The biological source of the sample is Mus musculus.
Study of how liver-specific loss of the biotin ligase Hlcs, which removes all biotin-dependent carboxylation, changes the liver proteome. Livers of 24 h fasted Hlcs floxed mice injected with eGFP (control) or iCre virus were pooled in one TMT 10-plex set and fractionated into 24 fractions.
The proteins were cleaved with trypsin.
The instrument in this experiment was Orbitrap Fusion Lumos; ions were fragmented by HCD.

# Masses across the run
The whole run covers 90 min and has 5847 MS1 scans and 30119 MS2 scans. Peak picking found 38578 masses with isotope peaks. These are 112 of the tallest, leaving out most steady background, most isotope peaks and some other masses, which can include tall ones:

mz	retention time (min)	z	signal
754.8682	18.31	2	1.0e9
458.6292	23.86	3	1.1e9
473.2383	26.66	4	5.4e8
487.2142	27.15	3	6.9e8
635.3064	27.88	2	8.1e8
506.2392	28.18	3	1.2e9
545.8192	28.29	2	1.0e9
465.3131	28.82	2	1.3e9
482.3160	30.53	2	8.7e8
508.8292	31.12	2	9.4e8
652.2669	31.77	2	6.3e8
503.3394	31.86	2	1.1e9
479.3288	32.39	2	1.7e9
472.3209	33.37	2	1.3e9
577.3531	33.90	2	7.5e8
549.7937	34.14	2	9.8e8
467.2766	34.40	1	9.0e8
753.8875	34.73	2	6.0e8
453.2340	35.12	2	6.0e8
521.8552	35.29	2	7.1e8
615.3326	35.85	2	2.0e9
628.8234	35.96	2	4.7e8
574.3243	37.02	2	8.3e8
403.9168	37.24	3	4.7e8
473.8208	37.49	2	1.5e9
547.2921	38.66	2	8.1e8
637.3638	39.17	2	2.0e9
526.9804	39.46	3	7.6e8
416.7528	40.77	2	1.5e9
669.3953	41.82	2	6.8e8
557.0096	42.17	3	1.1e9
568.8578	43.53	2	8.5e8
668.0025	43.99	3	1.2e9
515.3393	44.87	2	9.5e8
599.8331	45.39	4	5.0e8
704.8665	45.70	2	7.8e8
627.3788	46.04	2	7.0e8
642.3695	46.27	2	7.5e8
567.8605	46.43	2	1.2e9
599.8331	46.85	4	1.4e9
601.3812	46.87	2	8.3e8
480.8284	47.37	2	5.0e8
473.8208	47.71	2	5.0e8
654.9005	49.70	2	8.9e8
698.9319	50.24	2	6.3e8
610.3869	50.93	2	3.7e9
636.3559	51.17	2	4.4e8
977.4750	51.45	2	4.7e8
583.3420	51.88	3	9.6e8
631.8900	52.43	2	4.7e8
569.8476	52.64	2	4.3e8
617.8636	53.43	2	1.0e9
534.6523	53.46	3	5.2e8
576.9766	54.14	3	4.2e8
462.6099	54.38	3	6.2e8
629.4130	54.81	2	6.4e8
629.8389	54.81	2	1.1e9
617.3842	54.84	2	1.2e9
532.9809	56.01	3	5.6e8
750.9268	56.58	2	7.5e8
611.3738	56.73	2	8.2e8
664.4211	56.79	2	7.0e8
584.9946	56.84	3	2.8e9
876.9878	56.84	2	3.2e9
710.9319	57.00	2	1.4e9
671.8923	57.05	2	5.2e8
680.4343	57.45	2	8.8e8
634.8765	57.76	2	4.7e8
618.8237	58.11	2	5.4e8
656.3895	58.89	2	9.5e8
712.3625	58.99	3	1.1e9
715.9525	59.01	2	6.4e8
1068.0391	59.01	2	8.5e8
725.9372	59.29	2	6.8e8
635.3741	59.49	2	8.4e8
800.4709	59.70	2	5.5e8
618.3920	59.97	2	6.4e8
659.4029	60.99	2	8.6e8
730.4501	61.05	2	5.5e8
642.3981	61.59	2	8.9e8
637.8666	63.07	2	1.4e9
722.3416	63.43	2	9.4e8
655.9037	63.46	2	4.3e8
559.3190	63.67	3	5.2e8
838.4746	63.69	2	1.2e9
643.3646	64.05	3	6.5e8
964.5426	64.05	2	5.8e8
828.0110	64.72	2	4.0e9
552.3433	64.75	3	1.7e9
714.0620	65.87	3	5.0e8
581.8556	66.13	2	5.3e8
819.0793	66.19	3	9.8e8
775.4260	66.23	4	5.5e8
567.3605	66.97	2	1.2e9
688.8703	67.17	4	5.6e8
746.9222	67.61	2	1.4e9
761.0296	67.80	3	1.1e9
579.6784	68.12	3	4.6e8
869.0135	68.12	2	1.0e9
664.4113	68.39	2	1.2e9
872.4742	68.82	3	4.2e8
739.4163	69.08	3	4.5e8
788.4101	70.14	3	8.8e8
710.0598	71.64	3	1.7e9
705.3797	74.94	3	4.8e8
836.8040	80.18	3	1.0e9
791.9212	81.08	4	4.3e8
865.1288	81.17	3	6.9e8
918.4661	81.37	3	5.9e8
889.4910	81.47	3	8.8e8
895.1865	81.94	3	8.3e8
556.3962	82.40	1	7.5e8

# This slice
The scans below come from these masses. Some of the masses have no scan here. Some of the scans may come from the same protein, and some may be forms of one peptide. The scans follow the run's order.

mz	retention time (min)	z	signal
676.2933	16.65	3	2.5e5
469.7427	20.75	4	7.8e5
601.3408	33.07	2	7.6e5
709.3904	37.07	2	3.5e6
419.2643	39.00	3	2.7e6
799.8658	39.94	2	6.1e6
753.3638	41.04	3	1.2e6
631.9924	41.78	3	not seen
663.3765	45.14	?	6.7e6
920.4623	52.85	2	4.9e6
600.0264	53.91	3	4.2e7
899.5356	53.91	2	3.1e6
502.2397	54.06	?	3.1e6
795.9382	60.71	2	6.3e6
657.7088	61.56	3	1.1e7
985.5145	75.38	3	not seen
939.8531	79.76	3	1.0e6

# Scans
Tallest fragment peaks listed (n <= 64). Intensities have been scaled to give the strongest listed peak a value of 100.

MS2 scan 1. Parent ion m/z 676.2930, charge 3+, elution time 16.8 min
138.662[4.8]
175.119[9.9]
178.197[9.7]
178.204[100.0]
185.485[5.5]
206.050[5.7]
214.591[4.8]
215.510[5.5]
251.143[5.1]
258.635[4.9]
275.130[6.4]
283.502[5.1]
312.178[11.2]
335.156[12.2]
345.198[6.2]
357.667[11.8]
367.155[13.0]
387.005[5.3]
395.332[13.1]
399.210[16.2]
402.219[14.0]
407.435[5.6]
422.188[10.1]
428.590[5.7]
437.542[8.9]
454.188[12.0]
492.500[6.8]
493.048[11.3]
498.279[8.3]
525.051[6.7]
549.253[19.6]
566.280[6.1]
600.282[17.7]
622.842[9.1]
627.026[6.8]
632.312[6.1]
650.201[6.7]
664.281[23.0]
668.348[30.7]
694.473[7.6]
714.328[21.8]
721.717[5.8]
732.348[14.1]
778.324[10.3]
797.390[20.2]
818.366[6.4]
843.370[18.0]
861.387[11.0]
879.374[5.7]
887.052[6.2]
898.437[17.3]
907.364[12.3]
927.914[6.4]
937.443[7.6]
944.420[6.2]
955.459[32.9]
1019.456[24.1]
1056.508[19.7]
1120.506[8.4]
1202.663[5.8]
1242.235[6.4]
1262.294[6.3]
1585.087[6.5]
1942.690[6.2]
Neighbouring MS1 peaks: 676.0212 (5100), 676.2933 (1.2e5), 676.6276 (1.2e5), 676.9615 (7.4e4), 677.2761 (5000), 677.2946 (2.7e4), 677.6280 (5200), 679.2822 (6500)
Shortlist:
- [+229.1629]-DGM[+15.9949]DNETGTESM[+15.9949]VSHR 99%
Protein: Segment polarity protein dishevelled homolog DVL-1 (Dvl1, P51141)
Fragment ions:
175.12: y1+
312.18: y2+
399.21: y3+
498.28: y4+
732.35: y6+
861.39: y7+
1019.46: y9+
1120.51: y10+
345.20: b1+
402.22: b2+
549.25: b3+
664.28: b4+
778.32: b5+
907.36: b6+
668.35: y6-CH4SO+
797.39: y7-CH4SO+
422.19: y7-H2O++
898.44: y8-CH4SO+
944.42: y8-H2O+
955.46: y9-CH4SO+
1056.51: y10-CH4SO+
600.28: b4-CH4SO+
714.33: b5-CH4SO+
843.37: b6-CH4SO+
879.37: a6+

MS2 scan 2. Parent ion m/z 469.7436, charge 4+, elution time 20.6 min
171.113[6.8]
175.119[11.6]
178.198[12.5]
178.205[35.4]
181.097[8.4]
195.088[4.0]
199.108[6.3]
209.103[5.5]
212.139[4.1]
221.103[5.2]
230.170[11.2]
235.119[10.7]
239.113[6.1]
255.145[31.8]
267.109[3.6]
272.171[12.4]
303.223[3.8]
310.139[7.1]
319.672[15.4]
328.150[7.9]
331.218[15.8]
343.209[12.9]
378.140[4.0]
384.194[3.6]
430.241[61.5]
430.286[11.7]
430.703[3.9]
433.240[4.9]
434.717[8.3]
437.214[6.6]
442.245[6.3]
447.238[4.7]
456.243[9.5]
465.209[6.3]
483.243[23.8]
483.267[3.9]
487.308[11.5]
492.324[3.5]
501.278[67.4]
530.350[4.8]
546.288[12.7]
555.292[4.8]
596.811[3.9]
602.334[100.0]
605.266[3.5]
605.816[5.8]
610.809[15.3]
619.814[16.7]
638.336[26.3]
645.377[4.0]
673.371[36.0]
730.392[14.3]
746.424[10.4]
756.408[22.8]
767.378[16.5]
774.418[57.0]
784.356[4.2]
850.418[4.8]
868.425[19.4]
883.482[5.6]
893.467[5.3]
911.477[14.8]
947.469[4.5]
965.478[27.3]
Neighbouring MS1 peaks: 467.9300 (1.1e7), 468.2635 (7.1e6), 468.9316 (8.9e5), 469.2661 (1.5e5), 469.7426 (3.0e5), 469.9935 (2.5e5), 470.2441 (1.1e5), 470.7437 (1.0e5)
Shortlist:
- [+229.1629]-TVGDATHPTEHASAPR 99%
Protein: Golgin subfamily A member 5 (Golga5, Q9QYE6)
Fragment ions:
175.12: y1+
272.17: y2+
343.21: y3+
430.24: y4+
501.28: y5+
638.34: y6+
319.67: y6++
767.38: y7+
384.19: y7++
868.43: y8+
434.72: y8++
965.48: y9+
483.24: y9++
331.22: b1+
430.29: b2+
487.31: b3+
602.33: b4+
673.37: b5+
774.42: b6+
911.48: b7+
456.24: b7++
555.29: b9++
619.81: b10++
255.15: y2-NH3+
483.27: y5-H2O+
850.42: y8-H2O+
947.47: y9-H2O+
756.41: b6-H2O+
893.47: b7-H2O+
447.24: b7-H2O++
546.29: b9-H2O++
610.81: b10-H2O++
303.22: a1+
645.38: a5+
746.42: a6+
883.48: a7+
171.11: PT-CO internal
181.10: PT-H2O internal
199.11: PT internal
209.10: HA internal
221.10: TH-H2O internal
235.12: HP internal
239.11: TH internal
267.11: EH internal
310.14: PTE-H2O internal
328.15: PTE internal
437.21: THPT internal
465.21: HPTE internal
230.17: tag ion

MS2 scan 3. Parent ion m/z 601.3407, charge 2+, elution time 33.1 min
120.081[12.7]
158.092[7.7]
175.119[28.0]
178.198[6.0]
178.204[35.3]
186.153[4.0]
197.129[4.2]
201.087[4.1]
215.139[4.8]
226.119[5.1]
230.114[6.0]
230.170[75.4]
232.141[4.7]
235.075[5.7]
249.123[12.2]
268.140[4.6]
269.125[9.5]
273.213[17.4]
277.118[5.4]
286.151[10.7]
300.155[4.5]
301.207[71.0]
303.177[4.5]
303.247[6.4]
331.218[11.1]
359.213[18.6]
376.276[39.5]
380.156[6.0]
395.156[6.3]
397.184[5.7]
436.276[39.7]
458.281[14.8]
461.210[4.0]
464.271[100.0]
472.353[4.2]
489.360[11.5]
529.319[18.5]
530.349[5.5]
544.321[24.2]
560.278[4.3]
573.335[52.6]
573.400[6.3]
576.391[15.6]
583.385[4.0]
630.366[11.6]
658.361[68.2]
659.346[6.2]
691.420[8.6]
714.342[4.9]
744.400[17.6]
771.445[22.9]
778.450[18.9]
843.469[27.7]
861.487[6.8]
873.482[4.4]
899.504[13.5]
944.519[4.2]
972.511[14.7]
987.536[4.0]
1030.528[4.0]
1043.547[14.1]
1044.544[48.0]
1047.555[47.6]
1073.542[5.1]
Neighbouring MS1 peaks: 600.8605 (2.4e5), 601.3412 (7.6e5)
Shortlist:
- [+229.1629]-EVAELQQR 99%
Protein: Protein Hook homolog 2 (Hook2, Q7TMK6)
Fragment ions:
175.12: y1+
303.18: y2+
544.32: y4+
744.40: y6+
843.47: y7+
359.21: b1+
458.28: b2+
529.32: b3+
658.36: b4+
771.45: b5+
899.50: b6+
158.09: y1-NH3+
286.15: y2-NH3+
331.22: a1+
630.37: a4+
300.16: VAE internal
230.17: tag ion

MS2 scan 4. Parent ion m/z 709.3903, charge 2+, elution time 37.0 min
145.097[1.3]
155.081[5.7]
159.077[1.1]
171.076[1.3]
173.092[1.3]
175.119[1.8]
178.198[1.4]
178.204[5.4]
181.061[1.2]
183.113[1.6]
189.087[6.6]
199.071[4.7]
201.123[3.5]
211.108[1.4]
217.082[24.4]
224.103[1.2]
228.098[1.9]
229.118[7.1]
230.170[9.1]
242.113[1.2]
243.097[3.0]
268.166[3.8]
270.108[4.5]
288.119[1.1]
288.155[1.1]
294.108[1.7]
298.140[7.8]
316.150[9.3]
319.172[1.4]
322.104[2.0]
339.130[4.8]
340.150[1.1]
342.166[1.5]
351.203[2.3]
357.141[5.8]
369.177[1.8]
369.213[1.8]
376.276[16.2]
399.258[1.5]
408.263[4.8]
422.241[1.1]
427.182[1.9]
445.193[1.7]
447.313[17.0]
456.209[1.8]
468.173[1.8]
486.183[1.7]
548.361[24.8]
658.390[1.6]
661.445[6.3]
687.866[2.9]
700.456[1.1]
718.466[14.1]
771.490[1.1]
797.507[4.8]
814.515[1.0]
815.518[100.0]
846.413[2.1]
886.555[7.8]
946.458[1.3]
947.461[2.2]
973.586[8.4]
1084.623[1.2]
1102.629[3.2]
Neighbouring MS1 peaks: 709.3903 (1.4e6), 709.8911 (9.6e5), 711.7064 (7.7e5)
Shortlist:
- SEVESAPGLTAK[+229.1629] 99%
Protein: Protein Hook homolog 2 (Hook2, Q7TMK6)
Fragment ions:
376.28: y1+
447.31: y2+
548.36: y3+
661.45: y4+
718.47: y5+
815.52: y6+
408.26: y6++
886.56: y7+
973.59: y8+
1102.63: y9+
217.08: b2+
316.15: b3+
445.19: b4+
700.46: y5-H2O+
797.51: y6-H2O+
399.26: y6-H2O++
1084.62: y9-H2O+
199.07: b2-H2O+
298.14: b3-H2O+
427.18: b4-H2O+
189.09: a2+
288.16: a3+
145.10: TA-CO internal
155.08: PG internal
159.08: SA internal
173.09: TA internal
201.12: EV-CO internal
211.11: EV-H2O internal
229.12: EV internal
268.17: PGL internal
270.11: ESA-H2O internal
288.12: ESA internal
369.21: PGLT internal
230.17: tag ion

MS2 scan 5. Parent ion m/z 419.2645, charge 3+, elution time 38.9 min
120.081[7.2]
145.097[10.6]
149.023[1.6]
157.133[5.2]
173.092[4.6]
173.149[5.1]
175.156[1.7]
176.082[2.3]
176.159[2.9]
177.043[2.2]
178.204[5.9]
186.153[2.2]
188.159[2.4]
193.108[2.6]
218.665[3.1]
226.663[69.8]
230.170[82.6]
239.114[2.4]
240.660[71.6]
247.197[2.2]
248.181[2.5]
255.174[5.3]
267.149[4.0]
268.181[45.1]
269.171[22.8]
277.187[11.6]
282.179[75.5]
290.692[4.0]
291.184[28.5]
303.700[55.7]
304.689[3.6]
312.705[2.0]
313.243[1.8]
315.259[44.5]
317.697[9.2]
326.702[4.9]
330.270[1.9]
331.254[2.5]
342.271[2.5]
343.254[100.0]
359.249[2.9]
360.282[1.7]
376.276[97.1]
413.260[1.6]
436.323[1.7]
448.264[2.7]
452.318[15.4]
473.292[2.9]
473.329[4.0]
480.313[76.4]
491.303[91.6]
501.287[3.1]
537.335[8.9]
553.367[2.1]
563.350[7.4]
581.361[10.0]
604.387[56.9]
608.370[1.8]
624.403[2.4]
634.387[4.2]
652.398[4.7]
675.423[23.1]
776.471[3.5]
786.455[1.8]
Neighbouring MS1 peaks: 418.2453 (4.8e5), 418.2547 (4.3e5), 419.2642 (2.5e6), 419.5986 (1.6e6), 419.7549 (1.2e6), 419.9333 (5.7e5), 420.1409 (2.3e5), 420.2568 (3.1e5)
Shortlist:
- [+229.1629]-IHTALDK[+229.1629] 99%
Protein: Complement C5 (C5, P06684)
Fragment ions:
376.28: y1+
491.30: y2+
604.39: y3+
675.42: y4+
776.47: y5+
343.25: b1+
480.31: b2+
240.66: b2++
581.36: b3+
291.18: b3++
652.40: b4+
326.70: b4++
359.25: y1-NH3+
473.29: y2-H2O+
448.26: y6-H2O++
563.35: b3-H2O+
282.18: b3-H2O++
634.39: b4-H2O+
317.70: b4-H2O++
315.26: a1+
452.32: a2+
553.37: a3+
624.40: a4+
413.26: precursor-H2O+++
145.10: TA-CO internal
173.09: TA internal
239.11: HT internal
230.17: tag ion

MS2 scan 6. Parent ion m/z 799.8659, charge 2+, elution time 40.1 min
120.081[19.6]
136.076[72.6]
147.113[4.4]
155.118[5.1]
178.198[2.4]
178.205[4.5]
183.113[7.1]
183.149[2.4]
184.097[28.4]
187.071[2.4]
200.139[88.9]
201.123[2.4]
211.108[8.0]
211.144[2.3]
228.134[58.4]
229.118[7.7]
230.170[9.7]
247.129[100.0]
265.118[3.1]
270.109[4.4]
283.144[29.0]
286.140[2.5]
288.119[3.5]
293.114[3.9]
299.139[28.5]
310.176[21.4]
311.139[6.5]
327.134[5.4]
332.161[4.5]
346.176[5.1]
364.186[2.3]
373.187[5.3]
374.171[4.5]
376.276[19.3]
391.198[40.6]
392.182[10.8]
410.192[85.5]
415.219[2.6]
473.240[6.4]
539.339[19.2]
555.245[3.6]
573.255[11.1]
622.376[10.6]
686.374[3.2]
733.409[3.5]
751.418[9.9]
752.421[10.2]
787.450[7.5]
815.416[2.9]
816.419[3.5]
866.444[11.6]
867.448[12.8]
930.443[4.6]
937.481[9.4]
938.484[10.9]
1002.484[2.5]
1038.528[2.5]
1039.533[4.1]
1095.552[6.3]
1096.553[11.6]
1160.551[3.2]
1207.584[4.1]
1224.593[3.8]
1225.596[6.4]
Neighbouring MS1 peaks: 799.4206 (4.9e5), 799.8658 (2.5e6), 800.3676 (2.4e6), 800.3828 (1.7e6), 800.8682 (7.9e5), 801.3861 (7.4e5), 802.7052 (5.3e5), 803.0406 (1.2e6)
Shortlist:
- FYEGTADEM[+15.9949]YK[+229.1629] 80%
Protein: Hydroxyacylglutathione hydrolase, mitochondrial (Hagh, Q99KB8), if the peptide is right
Fragment ions:
376.28: y1+
539.34: y2+
686.37: y3+
815.42: y4+
930.44: y5+
311.14: b2+
622.38: y3-CH4SO+
751.42: y4-CH4SO+
866.44: y5-CH4SO+
937.48: y6-CH4SO+
1038.53: y7-CH4SO+
1095.55: y8-CH4SO+
1224.59: y9-CH4SO+
283.14: a2+
120.08: imm F
136.08: imm Y
230.17: tag ion
867.45: y5-CH4SO+ M+1
938.48: y6-CH4SO+ M+1

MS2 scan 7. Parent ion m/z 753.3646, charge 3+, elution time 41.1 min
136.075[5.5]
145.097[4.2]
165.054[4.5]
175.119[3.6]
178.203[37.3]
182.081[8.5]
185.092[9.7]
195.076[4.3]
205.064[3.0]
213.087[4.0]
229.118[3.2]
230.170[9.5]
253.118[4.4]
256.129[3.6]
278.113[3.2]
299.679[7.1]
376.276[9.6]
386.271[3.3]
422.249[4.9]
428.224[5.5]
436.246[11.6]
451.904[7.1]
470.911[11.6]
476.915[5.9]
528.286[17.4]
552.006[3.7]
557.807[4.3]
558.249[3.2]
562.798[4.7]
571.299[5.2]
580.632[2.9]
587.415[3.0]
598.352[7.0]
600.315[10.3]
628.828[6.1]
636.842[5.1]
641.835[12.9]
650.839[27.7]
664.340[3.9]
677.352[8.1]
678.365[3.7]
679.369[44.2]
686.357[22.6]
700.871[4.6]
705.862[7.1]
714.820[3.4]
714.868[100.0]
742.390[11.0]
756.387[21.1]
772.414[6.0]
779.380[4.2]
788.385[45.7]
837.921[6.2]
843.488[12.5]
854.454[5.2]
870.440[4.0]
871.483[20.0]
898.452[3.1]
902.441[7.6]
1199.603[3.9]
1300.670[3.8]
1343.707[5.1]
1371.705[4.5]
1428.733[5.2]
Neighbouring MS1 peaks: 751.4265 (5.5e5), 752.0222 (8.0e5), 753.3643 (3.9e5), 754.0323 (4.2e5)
Shortlist:
- [+229.1629]-RPDSSVPSSGTAGM[+15.9949]VETTAY 99%
Protein: Complement C5 (C5, P06684)
Fragment ions:
182.08: y1+
253.12: y2+
386.27: b1+
598.35: b3+
299.68: b3++
772.41: b5+
871.48: b6+
436.25: b6++
528.29: b8++
600.32: b10++
1300.67: b11+
650.84: b11++
1371.71: b12+
686.36: b12++
1428.73: b13+
714.87: b13++
788.39: b14++
837.92: b15++
902.44: b16++
854.45: b6-NH3+
562.80: b9-H2O++
641.84: b11-H2O++
677.35: b12-H2O++
705.86: b13-H2O++
779.38: b14-H2O++
843.49: a6+
1343.71: a12+
185.09: PS internal
205.06: GM[+15.9949] internal
213.09: PD internal
229.12: VE internal
136.08: imm Y
230.17: tag ion

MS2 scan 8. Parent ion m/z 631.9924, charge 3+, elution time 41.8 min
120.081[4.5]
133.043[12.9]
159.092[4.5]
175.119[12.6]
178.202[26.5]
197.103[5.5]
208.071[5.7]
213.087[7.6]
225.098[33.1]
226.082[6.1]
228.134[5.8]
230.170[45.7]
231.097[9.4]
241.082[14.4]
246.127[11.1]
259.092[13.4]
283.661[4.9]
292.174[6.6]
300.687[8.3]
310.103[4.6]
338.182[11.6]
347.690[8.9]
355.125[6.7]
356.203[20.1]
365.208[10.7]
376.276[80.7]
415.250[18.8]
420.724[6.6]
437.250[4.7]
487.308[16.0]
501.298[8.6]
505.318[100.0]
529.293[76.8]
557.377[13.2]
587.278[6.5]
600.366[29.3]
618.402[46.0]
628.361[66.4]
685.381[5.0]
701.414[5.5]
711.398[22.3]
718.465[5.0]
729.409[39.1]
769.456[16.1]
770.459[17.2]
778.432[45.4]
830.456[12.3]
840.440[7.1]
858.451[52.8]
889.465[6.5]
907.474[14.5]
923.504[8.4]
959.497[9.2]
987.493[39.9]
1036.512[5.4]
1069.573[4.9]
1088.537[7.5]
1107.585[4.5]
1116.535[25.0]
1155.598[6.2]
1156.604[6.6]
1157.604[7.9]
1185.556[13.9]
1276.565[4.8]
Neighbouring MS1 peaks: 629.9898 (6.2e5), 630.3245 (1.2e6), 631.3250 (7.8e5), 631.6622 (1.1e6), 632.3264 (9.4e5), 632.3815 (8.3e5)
Shortlist:
- [+229.1629]-GQNVTEEEC[+57.0215]LEK[+229.1629] 99%
Protein: Glycolipid transfer protein (Gltp, Q9JL62)
Fragment ions:
376.28: y1+
505.32: y2+
618.40: y3+
778.43: y4+
907.47: y5+
1036.51: y6+
415.25: b2+
529.29: b3+
628.36: b4+
729.41: b5+
858.45: b6+
987.49: b7+
1116.54: b8+
1276.57: b9+
487.31: y2-H2O+
889.47: y5-H2O+
711.40: b5-H2O+
840.44: b6-H2O+
501.30: a3+
600.37: a4+
701.41: a5+
830.46: a6+
959.50: a7+
1088.54: a8+
213.09: TE-H2O internal
231.10: TE internal
241.08: EE-H2O internal
259.09: EE internal
133.04: imm C(cam)
230.17: tag ion

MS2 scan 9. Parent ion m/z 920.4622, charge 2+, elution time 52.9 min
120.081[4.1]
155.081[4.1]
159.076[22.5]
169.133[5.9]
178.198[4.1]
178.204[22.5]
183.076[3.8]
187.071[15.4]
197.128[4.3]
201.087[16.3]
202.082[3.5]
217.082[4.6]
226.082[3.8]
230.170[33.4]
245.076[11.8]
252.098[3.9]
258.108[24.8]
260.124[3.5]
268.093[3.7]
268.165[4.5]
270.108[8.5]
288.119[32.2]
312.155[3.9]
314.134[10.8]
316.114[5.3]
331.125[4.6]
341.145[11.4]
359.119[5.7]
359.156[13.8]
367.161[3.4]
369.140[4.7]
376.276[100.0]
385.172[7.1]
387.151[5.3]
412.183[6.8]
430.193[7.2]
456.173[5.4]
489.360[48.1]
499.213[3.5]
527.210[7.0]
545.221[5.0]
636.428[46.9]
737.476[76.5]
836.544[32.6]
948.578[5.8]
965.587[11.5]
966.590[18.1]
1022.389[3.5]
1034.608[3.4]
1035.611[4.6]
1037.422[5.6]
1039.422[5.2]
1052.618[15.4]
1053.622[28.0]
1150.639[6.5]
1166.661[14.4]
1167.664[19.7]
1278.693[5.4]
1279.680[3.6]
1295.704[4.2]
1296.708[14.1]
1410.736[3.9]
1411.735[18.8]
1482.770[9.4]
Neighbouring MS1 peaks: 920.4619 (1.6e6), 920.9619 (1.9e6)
Shortlist:
- TGEAADENSEVTFIK[+229.1629] 99%
Protein: Complement C5 (C5, P06684)
Fragment ions:
376.28: y1+
489.36: y2+
636.43: y3+
737.48: y4+
836.54: y5+
965.59: y6+
1052.62: y7+
1166.66: y8+
1295.70: y9+
1410.74: y10+
159.08: b2+
288.12: b3+
359.16: b4+
430.19: b5+
545.22: b6+
1034.61: y7-H2O+
270.11: b3-H2O+
341.15: b4-H2O+
412.18: b5-H2O+
527.21: b6-H2O+
260.12: a3+
183.08: EA-H2O internal
187.07: GE internal
201.09: EA internal
202.08: NS internal
217.08: SE internal
245.08: DE internal
258.11: GEA internal
316.11: ADE internal
331.13: ENS internal
359.12: DEN internal
387.15: EAAD internal
120.08: imm F
230.17: tag ion
1167.66: y8+ M+1

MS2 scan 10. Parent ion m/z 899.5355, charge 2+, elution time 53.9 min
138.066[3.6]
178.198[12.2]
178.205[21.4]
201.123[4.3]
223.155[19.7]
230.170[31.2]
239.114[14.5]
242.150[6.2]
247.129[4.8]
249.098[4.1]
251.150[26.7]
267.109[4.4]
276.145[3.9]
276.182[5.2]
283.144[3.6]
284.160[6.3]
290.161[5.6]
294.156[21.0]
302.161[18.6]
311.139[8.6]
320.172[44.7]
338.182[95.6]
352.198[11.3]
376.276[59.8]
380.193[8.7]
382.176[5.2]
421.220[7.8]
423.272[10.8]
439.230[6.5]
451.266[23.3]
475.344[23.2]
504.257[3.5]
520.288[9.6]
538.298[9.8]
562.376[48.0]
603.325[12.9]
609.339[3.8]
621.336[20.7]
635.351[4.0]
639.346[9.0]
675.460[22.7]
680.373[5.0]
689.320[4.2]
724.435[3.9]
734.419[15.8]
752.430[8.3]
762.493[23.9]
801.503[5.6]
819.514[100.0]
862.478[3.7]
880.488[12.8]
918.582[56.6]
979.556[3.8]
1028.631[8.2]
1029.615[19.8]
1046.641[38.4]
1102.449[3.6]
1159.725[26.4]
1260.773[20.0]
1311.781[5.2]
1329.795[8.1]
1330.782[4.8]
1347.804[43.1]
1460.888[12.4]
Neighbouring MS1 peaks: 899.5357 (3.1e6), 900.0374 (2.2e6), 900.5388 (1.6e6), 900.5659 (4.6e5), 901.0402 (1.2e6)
Shortlist:
- VTHLSTLQVGSLSVK[+229.1629] 99%
Protein: Hydroxyacylglutathione hydrolase, mitochondrial (Hagh, Q99KB8)
Fragment ions:
376.28: y1+
475.34: y2+
562.38: y3+
675.46: y4+
762.49: y5+
819.51: y6+
918.58: y7+
1046.64: y8+
1159.73: y9+
1260.77: y10+
1347.80: y11+
1460.89: y12+
201.12: b2+
338.18: b3+
451.27: b4+
538.30: b5+
639.35: b6+
752.43: b7+
880.49: b8+
979.56: b9+
801.50: y6-H2O+
1028.63: y8-H2O+
1029.62: y8-NH3+
1329.80: y11-H2O+
1330.78: y11-NH3+
320.17: b3-H2O+
520.29: b5-H2O+
621.34: b6-H2O+
734.42: b7-H2O+
862.48: b8-H2O+
423.27: a4+
724.44: a7+
223.16: HL-CO internal
239.11: TH internal
242.15: LQ internal
251.15: HL internal
352.20: THL internal
439.23: THLS internal
230.17: tag ion

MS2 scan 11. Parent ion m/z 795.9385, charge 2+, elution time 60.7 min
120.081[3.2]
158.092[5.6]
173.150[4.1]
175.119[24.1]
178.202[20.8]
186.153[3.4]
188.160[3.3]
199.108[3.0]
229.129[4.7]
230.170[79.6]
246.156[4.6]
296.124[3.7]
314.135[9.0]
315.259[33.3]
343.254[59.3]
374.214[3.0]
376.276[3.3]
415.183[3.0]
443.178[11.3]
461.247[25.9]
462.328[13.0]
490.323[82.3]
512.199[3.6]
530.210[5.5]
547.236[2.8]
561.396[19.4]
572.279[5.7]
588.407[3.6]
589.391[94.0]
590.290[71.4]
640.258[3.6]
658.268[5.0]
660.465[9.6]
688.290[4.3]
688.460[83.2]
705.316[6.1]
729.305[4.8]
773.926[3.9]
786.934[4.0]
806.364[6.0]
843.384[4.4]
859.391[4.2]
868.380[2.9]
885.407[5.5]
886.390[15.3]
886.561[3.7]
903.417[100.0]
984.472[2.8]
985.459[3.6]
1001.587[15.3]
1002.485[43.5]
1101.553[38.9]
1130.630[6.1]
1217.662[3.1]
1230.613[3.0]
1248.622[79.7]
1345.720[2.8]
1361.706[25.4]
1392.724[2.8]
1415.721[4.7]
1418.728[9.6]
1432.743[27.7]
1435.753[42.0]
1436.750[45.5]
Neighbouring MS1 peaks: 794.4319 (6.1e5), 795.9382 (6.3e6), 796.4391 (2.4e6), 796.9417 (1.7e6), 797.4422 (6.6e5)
Shortlist:
- [+229.1629]-LFVVPTDESQAR 99%
Protein: 5'-3' exonuclease PLD3 (Pld3, O35405)
Fragment ions:
175.12: y1+
246.16: y2+
374.21: y3+
461.25: y4+
590.29: y5+
705.32: y6+
806.36: y7+
903.42: y8+
1002.49: y9+
1101.55: y10+
1248.62: y11+
343.25: b1+
490.32: b2+
589.39: b3+
688.46: b4+
886.56: b6+
1001.59: b7+
1130.63: b8+
1217.66: b9+
1345.72: b10+
158.09: y1-NH3+
229.13: y2-NH3+
572.28: y5-H2O+
688.29: y6-NH3+
885.41: y8-H2O+
886.39: y8-NH3+
984.47: y9-H2O+
985.46: y9-NH3+
1230.61: y11-H2O+
315.26: a1+
462.33: a2+
561.40: a3+
660.47: a4+
786.93: precursor-H2O++
199.11: PT internal
296.12: PTD-H2O internal
314.14: PTD internal
443.18: PTDE internal
530.21: PTDES internal
658.27: PTDESQ internal
120.08: imm F
230.17: tag ion

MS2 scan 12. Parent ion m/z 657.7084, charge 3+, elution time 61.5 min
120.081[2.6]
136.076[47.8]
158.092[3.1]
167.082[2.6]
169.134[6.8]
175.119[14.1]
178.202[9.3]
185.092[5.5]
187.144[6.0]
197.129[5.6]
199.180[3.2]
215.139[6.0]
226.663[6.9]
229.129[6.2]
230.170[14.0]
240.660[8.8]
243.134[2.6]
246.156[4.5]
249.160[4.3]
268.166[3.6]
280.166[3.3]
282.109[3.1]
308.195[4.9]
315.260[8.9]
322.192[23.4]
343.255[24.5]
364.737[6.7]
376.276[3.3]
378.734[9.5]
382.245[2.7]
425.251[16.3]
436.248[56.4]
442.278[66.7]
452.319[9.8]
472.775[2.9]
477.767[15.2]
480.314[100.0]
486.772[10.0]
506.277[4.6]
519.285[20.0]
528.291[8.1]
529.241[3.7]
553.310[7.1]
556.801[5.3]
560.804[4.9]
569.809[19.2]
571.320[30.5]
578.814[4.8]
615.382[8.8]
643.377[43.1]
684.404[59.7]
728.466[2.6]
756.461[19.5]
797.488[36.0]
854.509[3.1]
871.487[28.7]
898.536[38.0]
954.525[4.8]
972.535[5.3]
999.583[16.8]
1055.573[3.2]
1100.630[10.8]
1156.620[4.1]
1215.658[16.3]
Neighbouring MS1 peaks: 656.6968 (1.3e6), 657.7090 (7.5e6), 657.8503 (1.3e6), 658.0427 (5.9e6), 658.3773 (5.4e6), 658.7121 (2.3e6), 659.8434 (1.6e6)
Shortlist:
- [+229.1629]-IHYLDTTTLIEPVAR 99%
Protein: Adapter molecule crk (Crk, Q64010)
Fragment ions:
175.12: y1+
246.16: y2+
442.28: y4+
571.32: y5+
684.40: y6+
797.49: y7+
898.54: y8+
999.58: y9+
1100.63: y10+
1215.66: y11+
343.26: b1+
480.31: b2+
240.66: b2++
643.38: b3+
322.19: b3++
756.46: b4+
378.73: b4++
871.49: b5+
436.25: b5++
972.54: b6+
486.77: b6++
158.09: y1-NH3+
229.13: y2-NH3+
425.25: y4-NH3+
553.31: y5-H2O+
954.53: b6-H2O+
477.77: b6-H2O++
1055.57: b7-H2O+
528.29: b7-H2O++
1156.62: b8-H2O+
578.81: b8-H2O++
315.26: a1+
452.32: a2+
615.38: a3+
728.47: a4+
169.13: PV-CO internal
187.14: TL-CO internal
197.13: PV internal
215.14: TL internal
243.13: IE internal
268.17: PVA internal
529.24: HYLD internal
136.08: imm Y
230.17: tag ion

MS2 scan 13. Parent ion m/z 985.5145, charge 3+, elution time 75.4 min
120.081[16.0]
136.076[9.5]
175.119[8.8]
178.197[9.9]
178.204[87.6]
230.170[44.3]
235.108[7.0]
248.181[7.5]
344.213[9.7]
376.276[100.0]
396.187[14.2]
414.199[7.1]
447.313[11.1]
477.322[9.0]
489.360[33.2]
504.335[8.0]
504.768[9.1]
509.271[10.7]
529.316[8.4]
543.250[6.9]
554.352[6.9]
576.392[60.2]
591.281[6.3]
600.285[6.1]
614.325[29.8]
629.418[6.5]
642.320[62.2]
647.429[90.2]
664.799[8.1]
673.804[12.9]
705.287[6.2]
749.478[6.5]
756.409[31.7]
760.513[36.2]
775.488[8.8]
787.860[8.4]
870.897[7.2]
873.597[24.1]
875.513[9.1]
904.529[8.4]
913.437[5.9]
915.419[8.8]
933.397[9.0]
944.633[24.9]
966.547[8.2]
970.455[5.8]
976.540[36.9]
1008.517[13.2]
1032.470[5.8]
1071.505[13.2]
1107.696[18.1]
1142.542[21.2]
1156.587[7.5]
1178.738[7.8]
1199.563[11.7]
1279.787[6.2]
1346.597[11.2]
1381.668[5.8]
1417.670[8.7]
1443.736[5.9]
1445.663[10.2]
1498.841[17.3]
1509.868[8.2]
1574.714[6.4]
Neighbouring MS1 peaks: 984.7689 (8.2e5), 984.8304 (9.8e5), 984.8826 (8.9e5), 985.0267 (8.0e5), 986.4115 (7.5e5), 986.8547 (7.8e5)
Shortlist:
- RPDSSVPSSGTAGM[+15.9949]VETTAYALLASLK[+229.1629] 99%
Protein: Complement C5 (C5, P06684)
Fragment ions:
376.28: y1+
489.36: y2+
576.39: y3+
647.43: y4+
760.51: y5+
873.60: y6+
944.63: y7+
1107.70: y8+
554.35: y8++
1178.74: y9+
1279.79: y10+
1509.87: y12+
543.25: b5+
642.32: b6+
913.44: b9+
970.46: b10+
1071.51: b11+
1142.54: b12+
1199.56: b13+
600.29: b13++
1346.60: b14+
673.80: b14++
1445.66: b15+
1574.71: b16+
787.86: b16++
629.42: y4-H2O+
591.28: b13-H2O++
664.80: b14-H2O++
1381.67: b15-CH4SO+
915.42: b19-H2O++
1032.47: b21-H2O++
614.33: a6+
1417.67: a15+
235.11: AY internal
136.08: imm Y
230.17: tag ion

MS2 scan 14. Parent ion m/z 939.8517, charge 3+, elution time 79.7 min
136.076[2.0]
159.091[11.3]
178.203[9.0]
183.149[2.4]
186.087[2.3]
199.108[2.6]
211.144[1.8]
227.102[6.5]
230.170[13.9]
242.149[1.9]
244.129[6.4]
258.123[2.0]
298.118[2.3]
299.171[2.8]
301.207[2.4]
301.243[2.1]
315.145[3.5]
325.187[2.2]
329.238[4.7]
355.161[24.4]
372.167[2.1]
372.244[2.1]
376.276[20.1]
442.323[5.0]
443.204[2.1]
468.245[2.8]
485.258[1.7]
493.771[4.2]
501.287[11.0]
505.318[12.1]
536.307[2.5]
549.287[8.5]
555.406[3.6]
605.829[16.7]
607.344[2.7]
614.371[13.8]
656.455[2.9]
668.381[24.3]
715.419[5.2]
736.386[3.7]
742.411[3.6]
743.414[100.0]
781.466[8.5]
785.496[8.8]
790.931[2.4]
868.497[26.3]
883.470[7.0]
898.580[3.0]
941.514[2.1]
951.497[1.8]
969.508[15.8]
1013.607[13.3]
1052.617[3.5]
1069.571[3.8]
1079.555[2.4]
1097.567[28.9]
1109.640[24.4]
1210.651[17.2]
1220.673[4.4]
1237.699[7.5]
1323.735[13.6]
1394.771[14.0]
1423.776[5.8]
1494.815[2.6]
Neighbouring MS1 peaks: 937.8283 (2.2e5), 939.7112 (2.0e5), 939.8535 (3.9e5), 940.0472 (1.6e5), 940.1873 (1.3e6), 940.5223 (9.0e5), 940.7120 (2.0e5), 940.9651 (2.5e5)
Shortlist:
- [+229.1629]-AAELEPEQLLAWQGLASLYEK[+229.1629] 99%
Protein: Superkiller complex protein 3 (Skic3, F8VPK0)
Fragment ions:
376.28: y1+
505.32: y2+
668.38: y3+
781.47: y4+
868.50: y5+
1052.62: y7+
1109.64: y8+
1237.70: y9+
1423.78: y10+
1494.82: y11+
301.21: b1+
372.24: b2+
501.29: b3+
614.37: b4+
743.41: b5+
969.51: b7+
1097.57: b8+
1210.65: b9+
1323.74: b10+
1394.77: b11+
1220.67: y9-NH3+
951.50: b7-H2O+
1079.56: b8-H2O+
715.42: a5+
941.51: a7+
1069.57: a8+
186.09: QG internal
199.11: EP-CO internal
227.10: EP internal
242.15: QL internal
258.12: AW internal
299.17: QGL internal
315.15: WQ internal
355.16: PEQ internal
372.17: WQG internal
443.20: AWQG internal
468.25: PEQL internal
136.08: imm Y
159.09: imm W
230.17: tag ion

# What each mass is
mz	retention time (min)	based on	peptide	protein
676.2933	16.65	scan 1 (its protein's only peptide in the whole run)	[+229.1629]-DGM[+15.9949]DNETGTESM[+15.9949]VSHR	Dvl1 (rests on one peptide)
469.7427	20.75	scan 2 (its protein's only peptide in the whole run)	[+229.1629]-TVGDATHPTEHASAPR	Golga5 (rests on one peptide)
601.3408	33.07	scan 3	[+229.1629]-EVAELQQR	Hook2
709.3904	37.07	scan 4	SEVESAPGLTAK[+229.1629]	Hook2
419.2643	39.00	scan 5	[+229.1629]-IHTALDK[+229.1629]	C5
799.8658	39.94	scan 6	FYEGTADEM[+15.9949]YK[+229.1629] (uncertain)	Hagh, if the peptide is right
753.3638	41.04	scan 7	[+229.1629]-RPDSSVPSSGTAGM[+15.9949]VETTAY	C5
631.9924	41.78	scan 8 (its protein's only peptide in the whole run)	[+229.1629]-GQNVTEEEC[+57.0215]LEK[+229.1629]	Gltp (rests on one peptide)
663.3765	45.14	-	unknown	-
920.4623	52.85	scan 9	TGEAADENSEVTFIK[+229.1629]	C5
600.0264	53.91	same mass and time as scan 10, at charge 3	VTHLSTLQVGSLSVK[+229.1629]	Hagh
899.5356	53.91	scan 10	VTHLSTLQVGSLSVK[+229.1629]	Hagh
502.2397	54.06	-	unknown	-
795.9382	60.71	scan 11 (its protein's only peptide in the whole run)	[+229.1629]-LFVVPTDESQAR	Pld3 (rests on one peptide)
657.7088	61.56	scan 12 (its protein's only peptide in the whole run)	[+229.1629]-IHYLDTTTLIEPVAR	Crk (rests on one peptide)
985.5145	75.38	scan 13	RPDSSVPSSGTAGM[+15.9949]VETTAYALLASLK[+229.1629]	C5
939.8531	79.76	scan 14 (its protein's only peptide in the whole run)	[+229.1629]-AAELEPEQLLAWQGLASLYEK[+229.1629]	Skic3 (rests on one peptide)

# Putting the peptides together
- Scans 3 and 4: 2 peptides of Protein Hook homolog 2 (Hook2, Q7TMK6). These scans cover residues 225-236 and 272-279 of its 716 residues.
- Scans 5, 7, 9 and 13: 4 peptides of Complement C5 (C5, P06684). These scans cover residues 1168-1174, 1238-1264 and 1591-1605 of its 1680 residues.